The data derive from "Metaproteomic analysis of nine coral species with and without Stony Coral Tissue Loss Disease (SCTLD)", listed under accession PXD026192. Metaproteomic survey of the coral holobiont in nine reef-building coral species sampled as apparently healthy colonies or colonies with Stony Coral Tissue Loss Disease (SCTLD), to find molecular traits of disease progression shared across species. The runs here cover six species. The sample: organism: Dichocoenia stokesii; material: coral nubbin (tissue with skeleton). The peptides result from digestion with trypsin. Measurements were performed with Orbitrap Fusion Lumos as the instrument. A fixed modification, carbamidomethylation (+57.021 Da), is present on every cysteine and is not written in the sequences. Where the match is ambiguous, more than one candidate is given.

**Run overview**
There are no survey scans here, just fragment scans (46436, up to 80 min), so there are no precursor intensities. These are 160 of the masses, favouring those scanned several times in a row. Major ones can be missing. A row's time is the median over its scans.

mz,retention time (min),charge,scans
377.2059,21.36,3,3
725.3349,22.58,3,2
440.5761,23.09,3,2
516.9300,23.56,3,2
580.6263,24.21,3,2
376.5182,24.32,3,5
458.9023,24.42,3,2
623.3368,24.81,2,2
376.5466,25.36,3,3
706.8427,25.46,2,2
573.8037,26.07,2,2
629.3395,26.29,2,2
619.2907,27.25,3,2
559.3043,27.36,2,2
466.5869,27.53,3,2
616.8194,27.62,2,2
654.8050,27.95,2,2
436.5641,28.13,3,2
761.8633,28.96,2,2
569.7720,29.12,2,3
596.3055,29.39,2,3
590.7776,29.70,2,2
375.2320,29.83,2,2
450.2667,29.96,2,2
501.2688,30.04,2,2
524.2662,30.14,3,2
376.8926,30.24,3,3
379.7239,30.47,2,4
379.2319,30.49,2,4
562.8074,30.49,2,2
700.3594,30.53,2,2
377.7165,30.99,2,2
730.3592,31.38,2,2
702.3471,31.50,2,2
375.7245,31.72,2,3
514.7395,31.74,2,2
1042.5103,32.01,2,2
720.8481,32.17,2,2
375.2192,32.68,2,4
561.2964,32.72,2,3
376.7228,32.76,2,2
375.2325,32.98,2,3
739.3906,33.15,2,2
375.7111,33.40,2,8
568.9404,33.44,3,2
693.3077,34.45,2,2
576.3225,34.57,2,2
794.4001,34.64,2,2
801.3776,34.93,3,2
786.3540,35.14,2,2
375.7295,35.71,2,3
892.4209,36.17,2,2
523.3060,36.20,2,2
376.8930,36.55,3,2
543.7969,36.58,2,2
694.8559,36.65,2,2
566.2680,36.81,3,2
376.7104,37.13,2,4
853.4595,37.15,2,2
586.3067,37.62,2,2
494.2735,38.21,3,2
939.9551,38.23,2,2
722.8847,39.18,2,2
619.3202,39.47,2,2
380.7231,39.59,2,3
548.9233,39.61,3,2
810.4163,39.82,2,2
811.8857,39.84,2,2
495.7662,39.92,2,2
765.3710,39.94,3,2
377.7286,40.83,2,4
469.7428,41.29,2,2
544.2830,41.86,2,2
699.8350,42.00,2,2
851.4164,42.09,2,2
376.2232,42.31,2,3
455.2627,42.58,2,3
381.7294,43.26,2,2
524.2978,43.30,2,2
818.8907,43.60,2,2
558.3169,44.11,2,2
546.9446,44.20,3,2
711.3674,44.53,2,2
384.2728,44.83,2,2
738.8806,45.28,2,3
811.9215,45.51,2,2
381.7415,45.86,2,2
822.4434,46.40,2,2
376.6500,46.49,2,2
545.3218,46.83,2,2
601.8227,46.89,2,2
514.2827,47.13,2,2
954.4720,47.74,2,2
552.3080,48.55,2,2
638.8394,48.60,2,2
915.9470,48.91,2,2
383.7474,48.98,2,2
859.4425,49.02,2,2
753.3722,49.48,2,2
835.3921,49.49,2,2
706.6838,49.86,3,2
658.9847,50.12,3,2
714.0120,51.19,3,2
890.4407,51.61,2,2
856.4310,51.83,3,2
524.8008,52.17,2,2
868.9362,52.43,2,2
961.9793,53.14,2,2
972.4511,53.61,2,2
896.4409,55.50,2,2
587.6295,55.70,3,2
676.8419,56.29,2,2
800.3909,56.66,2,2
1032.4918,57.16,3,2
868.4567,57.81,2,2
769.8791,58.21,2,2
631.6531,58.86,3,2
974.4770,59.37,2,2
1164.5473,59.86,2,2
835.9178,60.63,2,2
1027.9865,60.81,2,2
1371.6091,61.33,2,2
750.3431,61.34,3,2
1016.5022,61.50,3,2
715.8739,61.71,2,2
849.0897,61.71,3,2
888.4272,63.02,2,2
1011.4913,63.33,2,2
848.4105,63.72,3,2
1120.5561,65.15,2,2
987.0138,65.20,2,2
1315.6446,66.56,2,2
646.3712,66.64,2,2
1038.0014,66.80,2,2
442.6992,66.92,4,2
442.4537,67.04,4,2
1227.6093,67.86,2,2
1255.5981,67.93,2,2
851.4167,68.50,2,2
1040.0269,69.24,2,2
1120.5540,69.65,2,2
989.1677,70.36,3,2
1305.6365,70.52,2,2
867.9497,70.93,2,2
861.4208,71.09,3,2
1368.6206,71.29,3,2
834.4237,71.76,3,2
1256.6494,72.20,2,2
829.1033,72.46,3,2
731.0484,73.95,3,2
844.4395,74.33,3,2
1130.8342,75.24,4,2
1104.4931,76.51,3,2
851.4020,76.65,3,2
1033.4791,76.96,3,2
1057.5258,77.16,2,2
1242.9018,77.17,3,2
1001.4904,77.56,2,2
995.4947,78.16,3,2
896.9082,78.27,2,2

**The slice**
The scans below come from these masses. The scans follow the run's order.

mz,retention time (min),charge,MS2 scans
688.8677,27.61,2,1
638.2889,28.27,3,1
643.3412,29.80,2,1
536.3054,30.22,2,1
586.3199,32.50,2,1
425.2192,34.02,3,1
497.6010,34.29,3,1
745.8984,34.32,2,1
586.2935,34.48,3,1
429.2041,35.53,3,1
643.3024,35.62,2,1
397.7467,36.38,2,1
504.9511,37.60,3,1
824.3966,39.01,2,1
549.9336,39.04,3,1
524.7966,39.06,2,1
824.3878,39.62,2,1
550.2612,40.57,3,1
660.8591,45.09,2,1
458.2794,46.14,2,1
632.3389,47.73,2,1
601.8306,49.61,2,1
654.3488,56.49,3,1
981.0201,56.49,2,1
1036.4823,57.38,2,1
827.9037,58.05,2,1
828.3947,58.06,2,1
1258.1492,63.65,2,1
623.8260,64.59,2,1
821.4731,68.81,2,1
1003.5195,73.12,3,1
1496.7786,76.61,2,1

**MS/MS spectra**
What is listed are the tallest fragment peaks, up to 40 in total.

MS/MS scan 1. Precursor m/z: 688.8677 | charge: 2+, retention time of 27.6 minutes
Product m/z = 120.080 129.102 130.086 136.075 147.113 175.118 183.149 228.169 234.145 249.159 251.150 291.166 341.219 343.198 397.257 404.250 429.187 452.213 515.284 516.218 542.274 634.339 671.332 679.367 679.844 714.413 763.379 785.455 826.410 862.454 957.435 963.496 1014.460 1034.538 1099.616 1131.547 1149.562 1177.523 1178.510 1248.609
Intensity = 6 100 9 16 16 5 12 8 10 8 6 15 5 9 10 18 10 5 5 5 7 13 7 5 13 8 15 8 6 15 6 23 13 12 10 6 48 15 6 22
Assignments: y1-H2O at 129.10, y1-NH3 at 130.09, y1 at 147.11, b2 at 228.17, y2 at 234.15, y3 at 291.17, b3 at 343.20, y4 at 404.25, b5 at 515.28, y6 at 634.34, y7 at 763.38, y8 at 862.45, y9 at 963.50, y10 at 1034.54, y11-H2O at 1131.55, y11 at 1149.56
Proposed sequence: KVDATVETELGSK (confidence 99%)

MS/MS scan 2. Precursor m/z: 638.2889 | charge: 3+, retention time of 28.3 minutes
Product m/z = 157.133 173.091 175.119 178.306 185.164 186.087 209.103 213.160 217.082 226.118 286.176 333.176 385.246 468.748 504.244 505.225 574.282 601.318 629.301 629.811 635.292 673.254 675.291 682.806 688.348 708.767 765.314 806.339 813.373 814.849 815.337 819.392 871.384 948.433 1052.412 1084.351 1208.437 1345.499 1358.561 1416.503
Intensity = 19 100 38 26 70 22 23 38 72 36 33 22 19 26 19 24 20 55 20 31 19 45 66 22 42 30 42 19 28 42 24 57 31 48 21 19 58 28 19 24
Assignments: no assignments
Proposed sequence: not identified

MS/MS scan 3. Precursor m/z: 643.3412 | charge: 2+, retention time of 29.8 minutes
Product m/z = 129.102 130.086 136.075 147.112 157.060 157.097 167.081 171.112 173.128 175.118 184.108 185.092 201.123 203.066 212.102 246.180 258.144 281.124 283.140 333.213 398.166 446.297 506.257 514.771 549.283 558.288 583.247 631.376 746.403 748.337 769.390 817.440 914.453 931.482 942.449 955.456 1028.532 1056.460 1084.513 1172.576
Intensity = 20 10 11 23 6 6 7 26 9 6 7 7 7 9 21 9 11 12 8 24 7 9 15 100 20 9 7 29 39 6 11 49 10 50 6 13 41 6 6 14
Assignments: no assignments
Proposed sequence: unidentified

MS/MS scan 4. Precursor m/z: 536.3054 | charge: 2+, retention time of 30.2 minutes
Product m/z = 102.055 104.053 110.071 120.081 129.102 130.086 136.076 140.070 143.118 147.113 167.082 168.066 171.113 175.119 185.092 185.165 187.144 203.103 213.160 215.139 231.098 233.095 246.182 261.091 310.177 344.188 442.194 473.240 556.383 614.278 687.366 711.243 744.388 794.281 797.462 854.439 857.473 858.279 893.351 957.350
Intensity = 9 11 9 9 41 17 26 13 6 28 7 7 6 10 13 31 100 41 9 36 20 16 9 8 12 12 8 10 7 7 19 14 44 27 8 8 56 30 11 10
Assignments: E immonium at 102.06, y1-H2O at 129.10, y1-NH3 at 130.09, internal-LG-CO at 143.12, y1 at 147.11, internal-LG at 171.11, a2 at 187.14, internal-TE-CO at 203.10, b2 at 215.14, internal-TE at 231.10, y2 at 246.18, y6++ at 344.19, internal-PTEN at 442.19, y6 at 687.37, y7 at 744.39, y8 at 857.47
Proposed sequence: TILGPTENVK (confidence 90%)

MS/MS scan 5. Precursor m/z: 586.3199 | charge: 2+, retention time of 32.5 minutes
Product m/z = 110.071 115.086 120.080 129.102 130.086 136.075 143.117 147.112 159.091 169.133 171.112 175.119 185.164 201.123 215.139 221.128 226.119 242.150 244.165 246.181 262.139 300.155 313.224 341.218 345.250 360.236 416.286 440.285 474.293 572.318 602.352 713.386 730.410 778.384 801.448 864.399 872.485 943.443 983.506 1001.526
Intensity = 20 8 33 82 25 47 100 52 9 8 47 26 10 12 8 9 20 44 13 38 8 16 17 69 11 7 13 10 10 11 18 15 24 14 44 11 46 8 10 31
Assignments: y1-H2O at 129.10, y1-NH3 at 130.09, a2 at 143.12, y1 at 147.11, b2 at 171.11, y2 at 246.18, b3 at 300.16, y4 at 474.29, y5 at 602.35, y6-NH3 at 713.39, y6 at 730.41, y7 at 801.45, y8 at 872.49, y9 at 1001.53
Proposed sequence: GIEAAQQDLVK (confidence 99%)

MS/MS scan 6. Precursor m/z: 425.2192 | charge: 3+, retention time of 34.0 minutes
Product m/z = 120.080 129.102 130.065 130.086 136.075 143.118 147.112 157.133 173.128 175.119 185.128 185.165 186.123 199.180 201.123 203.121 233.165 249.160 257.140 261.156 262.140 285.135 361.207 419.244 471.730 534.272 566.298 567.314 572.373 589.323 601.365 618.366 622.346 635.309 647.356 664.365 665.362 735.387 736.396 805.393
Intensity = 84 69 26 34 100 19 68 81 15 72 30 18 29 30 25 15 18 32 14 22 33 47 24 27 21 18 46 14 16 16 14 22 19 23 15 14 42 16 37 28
Assignments: F immonium at 120.08, y1-H2O at 129.10, y1-NH3 at 130.09, y1 at 147.11, a2 at 157.13, b2 at 185.13, y2 at 262.14, y3 at 361.21, y8++ at 471.73, y5 at 589.32, y7 at 805.39
Proposed sequence: AIFHSEDIVDK (confidence 99%)

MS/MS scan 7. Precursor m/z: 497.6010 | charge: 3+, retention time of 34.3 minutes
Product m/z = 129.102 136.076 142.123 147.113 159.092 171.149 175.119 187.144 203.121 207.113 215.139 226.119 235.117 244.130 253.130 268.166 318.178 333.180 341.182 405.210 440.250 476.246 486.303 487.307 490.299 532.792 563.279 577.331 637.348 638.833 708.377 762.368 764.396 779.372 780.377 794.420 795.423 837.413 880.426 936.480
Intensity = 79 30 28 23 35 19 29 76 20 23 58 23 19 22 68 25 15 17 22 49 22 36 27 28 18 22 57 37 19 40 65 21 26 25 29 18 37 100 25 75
Assignments: y1 at 175.12, a2 at 187.14, b2 at 215.14, internal-PDK at 341.18, internal-PDKV at 440.25, y4 at 490.30, y9++ at 532.79, y5 at 577.33, y11++ at 638.83, y6 at 708.38, y7 at 837.41, y8 at 936.48
Proposed sequence: LTPDKVEMSTLTR (confidence 99%)
Probable second peptide in the scan: GGWVHGVSFSASGNK/3 at m/z 497.24, with y1 at 147.11, y3 at 318.18, y4 at 405.21, y5 at 476.25, y6 at 563.28, b8 at 780.38

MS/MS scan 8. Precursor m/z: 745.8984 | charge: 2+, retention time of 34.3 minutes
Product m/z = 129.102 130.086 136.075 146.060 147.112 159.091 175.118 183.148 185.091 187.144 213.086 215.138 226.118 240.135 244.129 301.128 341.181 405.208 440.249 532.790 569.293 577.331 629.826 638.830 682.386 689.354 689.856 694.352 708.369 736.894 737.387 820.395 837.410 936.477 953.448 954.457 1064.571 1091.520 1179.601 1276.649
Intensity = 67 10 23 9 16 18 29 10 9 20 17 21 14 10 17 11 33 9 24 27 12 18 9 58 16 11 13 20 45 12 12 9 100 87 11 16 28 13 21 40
The same neutral mass as scan 7, in a different charge state and at about the same time. Shared peaks include scan 7's b2, y1, y5, y6, y7, y8, y9++ and y11++.
Assignments: y1 at 175.12, internal-PD-CO at 185.09, a2 at 187.14, internal-PD at 213.09, b2 at 215.14, internal-DK at 244.13, internal-PDK at 341.18, internal-PDKV at 440.25, y9++ at 532.79, internal-PDKVE at 569.29, y5 at 577.33, y11-H2O++ at 629.83, y11++ at 638.83, y12++ at 689.35, y12++ isotope at 689.86, y6 at 708.37, parent-H2O++ at 736.89, parent-NH3++ at 737.39, y7 at 837.41, y8 at 936.48, y9 at 1064.57, y10 at 1179.60, y11 at 1276.65
Proposed sequence: LTPDKVEMSTLTR (confidence 99%)

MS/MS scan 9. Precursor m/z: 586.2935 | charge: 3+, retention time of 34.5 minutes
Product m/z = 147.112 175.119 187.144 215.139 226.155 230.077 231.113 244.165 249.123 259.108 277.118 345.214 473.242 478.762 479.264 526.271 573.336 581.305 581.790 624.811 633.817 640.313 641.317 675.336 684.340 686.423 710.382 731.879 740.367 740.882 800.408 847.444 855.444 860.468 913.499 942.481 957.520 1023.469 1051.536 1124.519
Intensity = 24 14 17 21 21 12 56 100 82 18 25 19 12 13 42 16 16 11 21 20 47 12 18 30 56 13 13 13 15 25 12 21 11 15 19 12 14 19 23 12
Assignments: y1 at 147.11, internal-LT-CO at 187.14, internal-LT at 215.14, y2-H2O at 226.16, y2 at 244.17, a2 at 249.12, b2-H2O at 259.11, b2 at 277.12, y3 at 345.21, b4-H2O at 473.24, y9++ at 526.27, y10-NH3++ at 581.79, y11-H2O++ at 624.81, y11++ at 633.82, y12-H2O++ at 675.34, y12++ at 684.34, y6 at 710.38, y13-H2O++ at 731.88, y13++ at 740.88, y7 at 847.44, y9 at 1051.54
Proposed sequence: EFLTSQGFHEVHTPK (confidence 99%)

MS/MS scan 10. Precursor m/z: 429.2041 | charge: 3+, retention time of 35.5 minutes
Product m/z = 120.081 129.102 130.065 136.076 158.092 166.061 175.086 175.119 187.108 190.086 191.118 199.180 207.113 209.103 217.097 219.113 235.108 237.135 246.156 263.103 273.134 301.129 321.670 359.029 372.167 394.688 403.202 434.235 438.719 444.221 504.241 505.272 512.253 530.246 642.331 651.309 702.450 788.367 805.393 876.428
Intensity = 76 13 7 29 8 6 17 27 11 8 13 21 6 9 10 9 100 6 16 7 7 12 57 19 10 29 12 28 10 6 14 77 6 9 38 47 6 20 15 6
Assignments: F immonium at 120.08, Y immonium at 136.08, y1-NH3 at 158.09, y1 at 175.12, internal-FA-CO at 191.12, internal-HA at 209.10, internal-FA at 219.11, a2 at 235.11, y2 at 246.16, b2 at 263.10, internal-YH-CO at 273.13, internal-YH at 301.13, y6++ at 321.67, internal-AYH at 372.17, y7-NH3++ at 394.69, y7++ at 403.20, y4 at 434.24, y8++ at 438.72, y5 at 505.27, y9++ at 512.25, y6 at 642.33, y7-NH3 at 788.37, y7 at 805.39, y8 at 876.43
Proposed sequence: DFFAYHASTAR (confidence 99%)

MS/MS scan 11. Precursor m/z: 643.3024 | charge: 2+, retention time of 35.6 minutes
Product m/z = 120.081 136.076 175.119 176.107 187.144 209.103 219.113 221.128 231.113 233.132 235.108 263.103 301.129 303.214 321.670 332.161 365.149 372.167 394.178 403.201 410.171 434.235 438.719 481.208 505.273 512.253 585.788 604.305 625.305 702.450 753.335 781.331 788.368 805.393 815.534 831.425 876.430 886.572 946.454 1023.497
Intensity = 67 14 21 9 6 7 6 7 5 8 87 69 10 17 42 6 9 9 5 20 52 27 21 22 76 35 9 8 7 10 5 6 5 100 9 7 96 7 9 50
Same neutral mass as scan 10, in a different charge state and at about the same time. The peaks in common include scan 10's y4, y5, y6++, y7, y7++, y8, y8++ and y9++.
Assignments: F immonium at 120.08, Y immonium at 136.08, y1 at 175.12, internal-HA at 209.10, internal-FA at 219.11, a2 at 235.11, b2 at 263.10, internal-YH at 301.13, y6++ at 321.67, internal-AYH at 372.17, y7++ at 403.20, b3 at 410.17, y4 at 434.24, y8++ at 438.72, b4 at 481.21, y5 at 505.27, y9++ at 512.25, y10++ at 585.79, y6-NH3 at 625.31, a6 at 753.34, b6 at 781.33, y7-NH3 at 788.37, y7 at 805.39, y8 at 876.43, y9 at 1023.50
Proposed sequence: DFFAYHASTAR (confidence 99%)

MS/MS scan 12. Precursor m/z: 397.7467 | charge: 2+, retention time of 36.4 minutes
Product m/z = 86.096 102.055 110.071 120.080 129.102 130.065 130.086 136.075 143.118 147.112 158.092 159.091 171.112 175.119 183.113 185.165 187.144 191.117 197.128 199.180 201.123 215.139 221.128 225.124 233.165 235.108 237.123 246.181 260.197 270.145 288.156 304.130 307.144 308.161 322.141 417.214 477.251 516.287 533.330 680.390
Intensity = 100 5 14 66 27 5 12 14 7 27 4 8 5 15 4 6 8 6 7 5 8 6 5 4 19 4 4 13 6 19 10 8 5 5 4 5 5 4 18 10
Assignments: no assignments
Proposed sequence: none found

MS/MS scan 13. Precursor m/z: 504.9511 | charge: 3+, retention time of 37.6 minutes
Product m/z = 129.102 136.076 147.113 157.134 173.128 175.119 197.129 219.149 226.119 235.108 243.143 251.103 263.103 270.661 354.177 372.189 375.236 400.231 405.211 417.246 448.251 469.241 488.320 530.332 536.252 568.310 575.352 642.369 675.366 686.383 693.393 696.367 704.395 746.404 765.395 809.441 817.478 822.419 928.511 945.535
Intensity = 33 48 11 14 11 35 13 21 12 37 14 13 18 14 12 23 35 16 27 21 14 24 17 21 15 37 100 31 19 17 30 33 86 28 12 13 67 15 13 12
Assignments: y1 at 175.12, internal-PV at 197.13, b2-NH3 at 226.12, b2 at 243.14, b3-H2O at 354.18, b3 at 372.19, y3 at 375.24, b4 at 469.24, y4 at 488.32, b5 at 568.31, y5 at 575.35, y6-H2O at 686.38, b6 at 696.37, y6 at 704.40, y7 at 817.48, y8-NH3 at 928.51, y8 at 945.54
Proposed sequence: NKEPVQLESLSIR (confidence 99%)

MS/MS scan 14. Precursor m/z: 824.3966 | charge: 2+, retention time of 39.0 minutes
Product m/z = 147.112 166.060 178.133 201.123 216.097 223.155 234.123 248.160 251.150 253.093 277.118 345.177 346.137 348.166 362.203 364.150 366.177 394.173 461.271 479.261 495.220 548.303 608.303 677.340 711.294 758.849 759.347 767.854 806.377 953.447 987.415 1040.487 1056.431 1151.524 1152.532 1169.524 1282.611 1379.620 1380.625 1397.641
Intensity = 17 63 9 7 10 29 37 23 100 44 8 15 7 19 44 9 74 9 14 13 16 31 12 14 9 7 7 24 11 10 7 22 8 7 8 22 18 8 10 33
Assignments: y1 at 147.11, internal-NT at 216.10, a2 at 223.16, y2 at 248.16, b2 at 251.15, internal-HD at 253.09, internal-EF at 277.12, y3-NH3 at 345.18, internal-SEF-H2O at 346.14, b3-H2O at 348.17, y3 at 362.20, internal-SEF at 364.15, b3 at 366.18, y4 at 461.27, b4 at 479.26, internal-HDLE at 495.22, y5 at 548.30, b5 at 608.30, y6 at 677.34, y13-H2O++ at 758.85, y13-NH3++ at 759.35, y13++ at 767.85, y8 at 953.45, y9 at 1040.49, y10-H2O at 1151.52, y10-H2O isotope at 1152.53, y10 at 1169.52, y11 at 1282.61, y12-H2O at 1379.62, y12-NH3 at 1380.63, y12 at 1397.64
Proposed sequence: IHDLESEFESVNTK (confidence 99%)

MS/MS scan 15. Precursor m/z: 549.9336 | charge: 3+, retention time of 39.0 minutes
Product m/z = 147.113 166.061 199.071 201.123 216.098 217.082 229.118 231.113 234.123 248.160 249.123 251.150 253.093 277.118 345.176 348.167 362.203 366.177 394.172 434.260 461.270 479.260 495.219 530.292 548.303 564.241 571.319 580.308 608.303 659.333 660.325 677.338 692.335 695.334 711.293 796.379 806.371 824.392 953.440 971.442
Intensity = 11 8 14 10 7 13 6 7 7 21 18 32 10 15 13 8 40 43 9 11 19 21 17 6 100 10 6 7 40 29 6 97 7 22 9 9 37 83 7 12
Same neutral mass as scan 14, in a different charge state and at about the same time. Recurring here: scan 14's b4, b5, y1, y2, y3, y4, y5 and y6.
Assignments: y1 at 147.11, internal-ES-H2O at 199.07, internal-DL-CO at 201.12, internal-NT at 216.10, internal-ES at 217.08, internal-DL at 229.12, y2 at 248.16, internal-EF-CO at 249.12, b2 at 251.15, internal-HD at 253.09, internal-EF at 277.12, y3-NH3 at 345.18, b6++ at 348.17, y3 at 362.20, b3 at 366.18, y4 at 461.27, b4 at 479.26, internal-HDLE at 495.22, y5-H2O at 530.29, y5 at 548.30, a5 at 580.31, b5 at 608.30, y6-H2O at 659.33, y6-NH3 at 660.33, y6 at 677.34, b6 at 695.33, b7-H2O at 806.37, parent++ at 824.39, b8 at 971.44
Proposed sequence: IHDLESEFESVNTK (confidence 99%)

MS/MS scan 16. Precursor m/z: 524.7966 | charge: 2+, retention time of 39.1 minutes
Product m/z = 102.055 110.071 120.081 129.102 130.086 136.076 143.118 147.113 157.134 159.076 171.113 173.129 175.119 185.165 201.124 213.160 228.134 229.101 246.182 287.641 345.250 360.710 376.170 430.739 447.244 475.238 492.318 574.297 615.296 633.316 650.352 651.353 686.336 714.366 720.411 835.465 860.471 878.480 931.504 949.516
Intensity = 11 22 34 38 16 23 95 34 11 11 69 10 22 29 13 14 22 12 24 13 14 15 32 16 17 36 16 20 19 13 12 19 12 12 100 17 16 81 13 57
Assignments: F immonium at 120.08, y1-H2O at 129.10, y1-NH3 at 130.09, a2 at 143.12, y1 at 147.11, internal-GT at 159.08, b2 at 171.11, b3 at 228.13, internal-PM at 229.10, y2 at 246.18, y3 at 345.25, y6++ at 360.71, internal-PMF at 376.17, y8-H2O++ at 430.74, internal-PMFV at 475.24, y4 at 492.32, b7-H2O at 686.34, y6 at 720.41, y8-H2O at 860.47, y8 at 878.48, y9-H2O at 931.50, y9 at 949.52
Proposed sequence: VAGTPMFVVK (confidence 99%)

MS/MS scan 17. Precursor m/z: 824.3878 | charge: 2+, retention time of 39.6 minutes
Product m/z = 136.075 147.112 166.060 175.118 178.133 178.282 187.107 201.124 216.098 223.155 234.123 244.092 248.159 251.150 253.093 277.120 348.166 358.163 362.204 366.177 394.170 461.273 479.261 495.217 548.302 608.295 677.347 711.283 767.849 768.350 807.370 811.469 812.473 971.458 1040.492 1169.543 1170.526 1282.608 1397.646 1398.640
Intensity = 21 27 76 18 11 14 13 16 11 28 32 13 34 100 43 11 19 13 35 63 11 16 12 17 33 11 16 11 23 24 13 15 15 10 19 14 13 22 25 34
The same precursor as scan 14. Shared peaks include scan 14's y4, y5, y6, y9, y10, y11, y12 and y13++.
Assignments: y1 at 147.11, internal-SV at 187.11, internal-NT at 216.10, a2 at 223.16, y2 at 248.16, b2 at 251.15, internal-HD at 253.09, internal-EF at 277.12, b3-H2O at 348.17, internal-DLE at 358.16, y3 at 362.20, b3 at 366.18, y4 at 461.27, b4 at 479.26, internal-HDLE at 495.22, y5 at 548.30, b5 at 608.30, y6 at 677.35, y13++ at 767.85, y13++ isotope at 768.35, b8 at 971.46, y9 at 1040.49, y10 at 1169.54, y11 at 1282.61, y12 at 1397.65, y12 isotope at 1398.64
Proposed sequence: IHDLESEFESVNTK (confidence 90%)

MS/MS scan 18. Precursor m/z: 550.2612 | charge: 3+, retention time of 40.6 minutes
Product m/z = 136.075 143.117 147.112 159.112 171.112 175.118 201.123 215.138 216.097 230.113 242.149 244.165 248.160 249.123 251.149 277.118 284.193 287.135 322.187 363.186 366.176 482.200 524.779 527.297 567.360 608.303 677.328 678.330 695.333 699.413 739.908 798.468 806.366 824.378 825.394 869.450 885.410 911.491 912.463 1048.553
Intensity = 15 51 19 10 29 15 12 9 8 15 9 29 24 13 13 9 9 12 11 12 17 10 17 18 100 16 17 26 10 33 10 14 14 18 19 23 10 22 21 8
Against scan 15, this peptide measures about 0.98 Da heavier. Recurring here: that scan's b2, b3, b5, b6, y1 and y2. Moved by the same mass: scan 15's y3 to 363.19, y6 to 678.33.
Assignments: y1 at 147.11, y2 at 248.16, b2 at 251.15, y3 at 363.19, b3 at 366.18, b5 at 608.30, b6-H2O at 677.33, y6 at 678.33, b6 at 695.33, b7-H2O at 806.37, b7 at 824.38, y7 at 825.39
Proposed sequence: IHDLESEFESVN[Deamidated]TK (confidence 99%)

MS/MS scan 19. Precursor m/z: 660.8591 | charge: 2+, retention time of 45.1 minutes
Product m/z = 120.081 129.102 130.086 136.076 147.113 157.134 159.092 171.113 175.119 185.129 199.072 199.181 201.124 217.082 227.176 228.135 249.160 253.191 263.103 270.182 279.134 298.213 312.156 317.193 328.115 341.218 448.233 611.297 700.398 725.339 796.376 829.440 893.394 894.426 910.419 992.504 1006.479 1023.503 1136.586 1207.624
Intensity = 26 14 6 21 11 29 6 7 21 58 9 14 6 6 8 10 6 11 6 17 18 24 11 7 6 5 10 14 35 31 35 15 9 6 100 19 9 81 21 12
Assignments: Y immonium at 136.08, a2 at 157.13, y1 at 175.12, b2 at 185.13, internal-IL-CO at 199.18, internal-IL at 227.18, internal-LN at 228.14, b3 at 298.21, y3 at 317.19, internal-ILN at 341.22, y4 at 448.23, y5 at 611.30, y6 at 725.34, y7 at 796.38, y8-NH3 at 893.39, y8 at 910.42, y9-NH3 at 1006.48, y9 at 1023.50, y10 at 1136.59, y11 at 1207.62
Proposed sequence: IAILNANYMAAR (confidence 99%)

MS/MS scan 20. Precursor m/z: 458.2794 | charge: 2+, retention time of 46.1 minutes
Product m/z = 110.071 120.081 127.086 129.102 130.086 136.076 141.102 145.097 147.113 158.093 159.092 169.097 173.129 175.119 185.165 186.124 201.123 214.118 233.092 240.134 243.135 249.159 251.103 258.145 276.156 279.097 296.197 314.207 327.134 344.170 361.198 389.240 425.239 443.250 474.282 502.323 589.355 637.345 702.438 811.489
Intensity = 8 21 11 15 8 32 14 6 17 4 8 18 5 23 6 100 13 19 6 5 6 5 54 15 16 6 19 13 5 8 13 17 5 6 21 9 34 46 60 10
Assignments: y1-H2O at 129.10, y1-NH3 at 130.09, y1 at 147.11, internal-LS-CO at 173.13, a2 at 186.12, internal-LS at 201.12, b2 at 214.12, internal-LE at 243.14, y2-H2O at 258.15, y2 at 276.16, internal-LSL-H2O at 296.20, internal-LSL at 314.21, y3 at 389.24, internal-SLLE at 443.25, y4 at 502.32, y5 at 589.36, y6 at 702.44
Proposed sequence: NVLSLLEK (confidence 30%) / NVISLLEK (confidence 30%) / NVLSILEK (confidence 30%)

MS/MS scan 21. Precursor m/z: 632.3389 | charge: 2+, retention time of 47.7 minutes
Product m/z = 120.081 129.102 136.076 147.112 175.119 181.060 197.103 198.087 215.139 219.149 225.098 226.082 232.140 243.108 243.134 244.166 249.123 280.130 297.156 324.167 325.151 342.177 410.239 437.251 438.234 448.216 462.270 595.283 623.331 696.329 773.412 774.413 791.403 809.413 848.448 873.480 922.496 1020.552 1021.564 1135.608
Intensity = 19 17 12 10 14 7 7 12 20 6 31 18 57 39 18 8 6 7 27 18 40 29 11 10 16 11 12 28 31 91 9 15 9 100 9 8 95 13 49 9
Assignments: F immonium at 120.08, y1 at 175.12, internal-LT at 215.14, b2-H2O at 225.10, b2-NH3 at 226.08, y2 at 232.14, b2 at 243.11, internal-TF at 249.12, b3-H2O at 324.17, b3-NH3 at 325.15, b3 at 342.18, b4-H2O at 437.25, b4-NH3 at 438.23, y4 at 448.22, y5 at 595.28, parent-H2O++ at 623.33, y6 at 696.33, y7-H2O at 791.40, y7 at 809.41, y8 at 922.50, y9 at 1021.56, y10 at 1135.61
Proposed sequence: QNVLLTFTDGR (confidence 99%)

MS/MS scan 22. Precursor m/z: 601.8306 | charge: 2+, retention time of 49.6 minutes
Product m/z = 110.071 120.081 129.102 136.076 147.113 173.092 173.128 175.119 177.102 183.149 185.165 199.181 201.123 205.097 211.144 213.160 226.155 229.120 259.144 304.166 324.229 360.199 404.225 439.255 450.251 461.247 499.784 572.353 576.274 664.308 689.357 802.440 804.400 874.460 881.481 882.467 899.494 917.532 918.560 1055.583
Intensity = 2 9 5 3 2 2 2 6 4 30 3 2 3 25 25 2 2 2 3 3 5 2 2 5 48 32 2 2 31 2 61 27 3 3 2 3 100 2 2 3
Assignments: F immonium at 120.08, internal-TA at 173.09, y1 at 175.12, a2 at 177.10, internal-PL-CO at 183.15, internal-LD-CO at 201.12, b2 at 205.10, internal-PL at 211.14, internal-LD at 229.12, b3 at 304.17, internal-PLL at 324.23, y4 at 404.23, internal-PLLD at 439.26, y9++ at 450.25, y5 at 461.25, y10++ at 499.78, y6 at 576.27, y7 at 689.36, y8 at 802.44, y9-H2O at 881.48, y9-NH3 at 882.47, y9 at 899.49, y11 at 1055.58
Proposed sequence: FGVPLLDGGTAR (confidence 99%)

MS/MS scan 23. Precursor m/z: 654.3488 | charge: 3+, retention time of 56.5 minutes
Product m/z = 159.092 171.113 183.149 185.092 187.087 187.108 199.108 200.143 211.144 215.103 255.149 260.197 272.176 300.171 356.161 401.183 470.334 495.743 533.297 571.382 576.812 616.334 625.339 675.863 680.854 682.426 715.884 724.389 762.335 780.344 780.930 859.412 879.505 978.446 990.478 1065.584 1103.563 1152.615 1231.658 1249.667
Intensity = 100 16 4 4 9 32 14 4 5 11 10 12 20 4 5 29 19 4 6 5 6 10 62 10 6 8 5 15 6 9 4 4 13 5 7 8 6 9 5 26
Assignments: W immonium at 159.09, internal-PT-CO at 171.11, internal-LP-CO at 183.15, internal-PS at 185.09, a2 at 187.11, internal-PT at 199.11, internal-LP at 211.14, b2 at 215.10, y2 at 260.20, internal-WL-CO at 272.18, internal-WL at 300.17, b3 at 401.18, y4 at 470.33, y9++ at 533.30, y5 at 571.38, y10++ at 576.81, y11-H2O++ at 616.33, y11++ at 625.34, y12++ at 675.86, y13++ at 724.39, y14++ at 780.93, y8 at 879.51, y9 at 1065.58, y10 at 1152.62, y11-H2O at 1231.66, y11 at 1249.67
Proposed sequence: DVWLPTPSWGNHTPILK (confidence 99%)

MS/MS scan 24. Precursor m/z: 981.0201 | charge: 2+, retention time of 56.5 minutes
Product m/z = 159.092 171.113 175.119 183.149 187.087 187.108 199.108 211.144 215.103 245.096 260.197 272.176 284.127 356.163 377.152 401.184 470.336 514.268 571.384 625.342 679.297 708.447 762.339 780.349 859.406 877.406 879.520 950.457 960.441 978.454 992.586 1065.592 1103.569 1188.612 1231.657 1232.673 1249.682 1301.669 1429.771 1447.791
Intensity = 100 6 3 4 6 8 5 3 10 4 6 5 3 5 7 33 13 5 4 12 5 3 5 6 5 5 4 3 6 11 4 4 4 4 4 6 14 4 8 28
The same neutral mass as scan 23, at another charge and at about the same time. Shared peaks include that scan's b3, y2, y4, y5, y8, y9, y11 and y11++.
Assignments: W immonium at 159.09, internal-PT-CO at 171.11, internal-LP-CO at 183.15, a2 at 187.11, internal-PT at 199.11, internal-LP at 211.14, b2 at 215.10, y2 at 260.20, b3 at 401.18, y4 at 470.34, b4 at 514.27, y5 at 571.38, y11++ at 625.34, internal-PSWGNH at 679.30, y6 at 708.45, y8 at 879.52, y9 at 1065.59, y11-H2O at 1231.66, y11 at 1249.68, y13-H2O at 1429.77, y13 at 1447.79
Proposed sequence: DVWLPTPSWGNHTPILK (confidence 99%)

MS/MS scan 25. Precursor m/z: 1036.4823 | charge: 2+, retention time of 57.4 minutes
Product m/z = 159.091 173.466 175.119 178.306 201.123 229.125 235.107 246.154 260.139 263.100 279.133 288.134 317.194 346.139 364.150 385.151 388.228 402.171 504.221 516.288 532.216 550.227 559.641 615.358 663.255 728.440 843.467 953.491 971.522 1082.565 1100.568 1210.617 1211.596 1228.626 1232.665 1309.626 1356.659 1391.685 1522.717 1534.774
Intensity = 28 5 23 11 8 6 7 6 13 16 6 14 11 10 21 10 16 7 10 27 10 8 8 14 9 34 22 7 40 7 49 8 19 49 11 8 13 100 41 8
Assignments: no assignments
Proposed sequence: none found

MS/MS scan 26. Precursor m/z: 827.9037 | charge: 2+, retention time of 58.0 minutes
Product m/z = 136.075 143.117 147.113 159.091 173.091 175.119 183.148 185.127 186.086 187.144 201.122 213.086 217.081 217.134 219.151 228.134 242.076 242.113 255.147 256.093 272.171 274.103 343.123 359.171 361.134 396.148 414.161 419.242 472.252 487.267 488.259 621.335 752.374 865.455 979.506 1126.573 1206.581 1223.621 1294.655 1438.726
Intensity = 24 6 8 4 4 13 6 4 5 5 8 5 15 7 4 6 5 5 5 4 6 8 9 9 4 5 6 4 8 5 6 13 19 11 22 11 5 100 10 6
Assignments: y1 at 175.12, b2 at 217.08, internal-NL at 228.13, y2-NH3 at 255.15, b3-H2O at 256.09, y2 at 272.17, b3 at 274.10, b4-H2O at 343.12, internal-PFN at 359.17, b4 at 361.13, b5-H2O at 414.16, y3 at 419.24, internal-PFNL at 472.25, y5 at 621.34, y6 at 752.37, y7 at 865.46, y8 at 979.51, y9 at 1126.57, y10 at 1223.62, y11 at 1294.66, y13 at 1438.73
Proposed sequence: TDGSAPFNLMTTFPR (confidence 90%)

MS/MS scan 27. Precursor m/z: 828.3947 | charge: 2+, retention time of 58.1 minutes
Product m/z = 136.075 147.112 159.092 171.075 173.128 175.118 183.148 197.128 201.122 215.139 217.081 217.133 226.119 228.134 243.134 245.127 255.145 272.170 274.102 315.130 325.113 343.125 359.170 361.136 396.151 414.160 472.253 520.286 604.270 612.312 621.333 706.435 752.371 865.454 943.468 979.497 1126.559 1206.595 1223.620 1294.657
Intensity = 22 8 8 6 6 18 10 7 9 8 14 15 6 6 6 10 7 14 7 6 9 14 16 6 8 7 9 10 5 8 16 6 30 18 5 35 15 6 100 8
Assignments: y1 at 175.12, b2 at 217.08, internal-PF-CO at 217.13, internal-NL at 228.13, internal-PF at 245.13, y2-NH3 at 255.15, y2 at 272.17, b3 at 274.10, b4-H2O at 343.13, internal-PFN at 359.17, b4 at 361.14, b5-H2O at 414.16, internal-PFNL at 472.25, y4 at 520.29, y10++ at 612.31, y5 at 621.33, y6 at 752.37, y7 at 865.45, y8 at 979.50, y9 at 1126.56, y10-NH3 at 1206.60, y10 at 1223.62, y11 at 1294.66
Proposed sequence: TDGSAPFNLMTTFPR at M+1 (confidence 90%)

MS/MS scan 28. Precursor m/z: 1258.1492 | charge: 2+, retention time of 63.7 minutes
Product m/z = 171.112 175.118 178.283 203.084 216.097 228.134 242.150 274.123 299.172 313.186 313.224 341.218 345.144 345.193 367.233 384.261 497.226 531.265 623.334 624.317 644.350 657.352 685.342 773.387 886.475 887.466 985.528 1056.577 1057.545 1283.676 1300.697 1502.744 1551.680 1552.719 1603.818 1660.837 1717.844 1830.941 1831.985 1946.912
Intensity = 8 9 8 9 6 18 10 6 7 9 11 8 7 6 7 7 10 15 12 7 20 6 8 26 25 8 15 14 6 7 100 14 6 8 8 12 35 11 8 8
Assignments: b2 at 171.11, y1 at 175.12, internal-GGT at 216.10, b3 at 228.13, internal-GLA at 242.15, a4 at 313.22, b4 at 341.22, y4 at 531.27, y5 at 644.35, a8 at 657.35, b8 at 685.34, y6 at 773.39, y7 at 886.48, y8 at 985.53, y9 at 1056.58, y11-NH3 at 1283.68, y11 at 1300.70, y13 at 1502.74, y14 at 1603.82, y15 at 1660.84, y16 at 1717.84, y17 at 1830.94
Proposed sequence: AVGLASADIGGTSDPFAVIELNNQR (confidence 99%)

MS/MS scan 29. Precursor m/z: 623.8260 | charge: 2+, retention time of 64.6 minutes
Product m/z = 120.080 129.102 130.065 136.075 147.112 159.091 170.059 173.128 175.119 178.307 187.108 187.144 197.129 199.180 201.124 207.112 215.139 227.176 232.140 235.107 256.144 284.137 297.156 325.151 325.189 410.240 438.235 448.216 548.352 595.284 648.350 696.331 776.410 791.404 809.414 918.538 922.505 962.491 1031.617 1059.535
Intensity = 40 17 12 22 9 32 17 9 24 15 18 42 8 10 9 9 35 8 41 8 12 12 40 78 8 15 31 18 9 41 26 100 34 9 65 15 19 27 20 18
Against scan 21, the neutral mass is about 17.03 Da lighter. The peaks in common include that scan's y1, y2, y4, y5, y6, y7 and y8. Moved by the same mass: that scan's b3 to 325.15.
Assignments: F immonium at 120.08, y1 at 175.12, internal-LT-CO at 187.14, internal-LT-H2O at 197.13, internal-LL-CO at 199.18, internal-LT at 215.14, internal-LL at 227.18, y2 at 232.14, a3 at 297.16, b3 at 325.15, a4 at 410.24, b4 at 438.24, y4 at 448.22, y5 at 595.28, y6 at 696.33, y7-H2O at 791.40, y7 at 809.41, y8 at 922.51
Proposed sequence: [Gln->pyro-Glu]-QNVLLTFTDGR (confidence 99%)

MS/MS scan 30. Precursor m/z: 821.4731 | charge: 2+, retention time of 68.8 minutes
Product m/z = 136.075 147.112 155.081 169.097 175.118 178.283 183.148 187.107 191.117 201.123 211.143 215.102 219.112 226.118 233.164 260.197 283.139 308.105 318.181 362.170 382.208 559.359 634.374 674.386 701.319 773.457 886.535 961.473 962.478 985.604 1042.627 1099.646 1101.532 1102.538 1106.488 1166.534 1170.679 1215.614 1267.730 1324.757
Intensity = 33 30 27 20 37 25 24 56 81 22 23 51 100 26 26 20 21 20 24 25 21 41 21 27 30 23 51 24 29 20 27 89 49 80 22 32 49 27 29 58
Assignments: y1 at 147.11, internal-GP at 155.08, internal-PA at 169.10, internal-VD-CO at 187.11, a2 at 191.12, internal-VD at 215.10, b2 at 219.11, internal-GPA at 226.12, y2 at 260.20, internal-GPAG at 283.14, b3 at 318.18, internal-PAGGV at 382.21, y4 at 559.36, y12++ at 634.37, y5 at 674.39, y6 at 773.46, y7 at 886.54, y8 at 985.60, y9 at 1042.63, y10 at 1099.65, y11 at 1170.68, y12 at 1267.73, y13 at 1324.76
Proposed sequence: AFVGPAGGVLVDWLIK (confidence 99%)

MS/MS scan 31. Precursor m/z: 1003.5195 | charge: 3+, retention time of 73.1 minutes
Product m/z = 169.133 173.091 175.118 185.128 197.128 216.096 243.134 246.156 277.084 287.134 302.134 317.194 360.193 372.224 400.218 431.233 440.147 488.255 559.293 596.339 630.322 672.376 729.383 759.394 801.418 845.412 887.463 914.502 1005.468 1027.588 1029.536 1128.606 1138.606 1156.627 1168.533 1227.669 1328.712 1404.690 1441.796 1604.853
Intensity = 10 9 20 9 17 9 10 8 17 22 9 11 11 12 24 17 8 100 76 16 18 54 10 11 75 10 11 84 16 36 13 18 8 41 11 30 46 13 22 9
Assignments: internal-PV-CO at 169.13, internal-TA at 173.09, y1 at 175.12, b2 at 185.13, internal-PV at 197.13, internal-ASG at 216.10, internal-EI at 243.13, y2 at 246.16, internal-M[Oxidation]E at 277.08, internal-ASGA at 287.13, internal-TAE at 302.13, y3 at 317.19, internal-PVY at 360.19, a5 at 372.22, b5 at 400.22, y4 at 431.23, internal-M[Oxidation]EY at 440.15, y5 at 488.26, y6 at 559.29, b7 at 596.34, internal-PVYQAA at 630.32, y7 at 672.38, b8 at 759.39, y8 at 801.42, b9 at 887.46, y9 at 914.50, y10 at 1027.59, b11 at 1029.54, b12 at 1128.61, y11 at 1156.63, y12 at 1227.67, y13 at 1328.71, b14 at 1404.69, y14 at 1441.80, y15 at 1604.85
Proposed sequence: IASGAPVYQAAVM[Oxidation]EYLTAEILELAGNAAR (confidence 99%)

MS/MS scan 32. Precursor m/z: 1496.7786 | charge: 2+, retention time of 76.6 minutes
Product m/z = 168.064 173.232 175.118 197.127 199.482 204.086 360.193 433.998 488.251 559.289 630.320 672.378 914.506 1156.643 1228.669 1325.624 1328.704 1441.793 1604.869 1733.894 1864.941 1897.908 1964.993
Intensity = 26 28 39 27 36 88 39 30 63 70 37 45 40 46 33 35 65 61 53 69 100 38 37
Relative to scan 31, the neutral mass is about 15.99 Da lighter. Shared peaks include scan 31's y5, y6, y7, y9, y11, y13, y14 and y15.
Assignments: y1 at 175.12, internal-PV at 197.13, internal-PVY at 360.19, y5 at 488.25, y6 at 559.29, internal-PVYQAA at 630.32, y7 at 672.38, y9 at 914.51, y11 at 1156.64, y13 at 1328.70, y14 at 1441.79, y15 at 1604.87, y16 at 1733.89, y17 at 1864.94
Proposed sequence: IASGAPVYQAAVMEYLTAEILELAGNAAR (confidence 90%)

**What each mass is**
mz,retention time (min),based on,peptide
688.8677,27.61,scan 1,KVDATVETELGSK
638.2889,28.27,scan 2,no label
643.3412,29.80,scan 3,no label
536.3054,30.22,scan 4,TILGPTENVK
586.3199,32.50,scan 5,GIEAAQQDLVK
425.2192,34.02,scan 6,AIFHSEDIVDK
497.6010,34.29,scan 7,LTPDKVEMSTLTR
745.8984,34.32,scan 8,LTPDKVEMSTLTR
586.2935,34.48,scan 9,EFLTSQGFHEVHTPK
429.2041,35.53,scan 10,DFFAYHASTAR
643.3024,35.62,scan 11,DFFAYHASTAR
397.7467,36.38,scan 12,no label
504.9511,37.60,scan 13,NKEPVQLESLSIR
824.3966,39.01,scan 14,IHDLESEFESVNTK
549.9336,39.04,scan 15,IHDLESEFESVNTK
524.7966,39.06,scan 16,VAGTPMFVVK
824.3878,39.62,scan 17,IHDLESEFESVNTK
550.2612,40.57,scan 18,IHDLESEFESVN[Deamidated]TK
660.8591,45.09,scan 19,IAILNANYMAAR
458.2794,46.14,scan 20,NVLSLLEK (I or L uncertain)
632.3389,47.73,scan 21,QNVLLTFTDGR
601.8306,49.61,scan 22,FGVPLLDGGTAR
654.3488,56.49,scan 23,DVWLPTPSWGNHTPILK
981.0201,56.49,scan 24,DVWLPTPSWGNHTPILK
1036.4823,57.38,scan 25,no label
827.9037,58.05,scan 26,TDGSAPFNLMTTFPR
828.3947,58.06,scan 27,TDGSAPFNLMTTFPR at M+1
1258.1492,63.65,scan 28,AVGLASADIGGTSDPFAVIELNNQR
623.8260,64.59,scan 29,[Gln->pyro-Glu]-QNVLLTFTDGR
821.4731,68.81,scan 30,AFVGPAGGVLVDWLIK
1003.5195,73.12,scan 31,IASGAPVYQAAVM[Oxidation]EYLTAEILELAGNAAR
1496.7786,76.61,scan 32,IASGAPVYQAAVMEYLTAEILELAGNAAR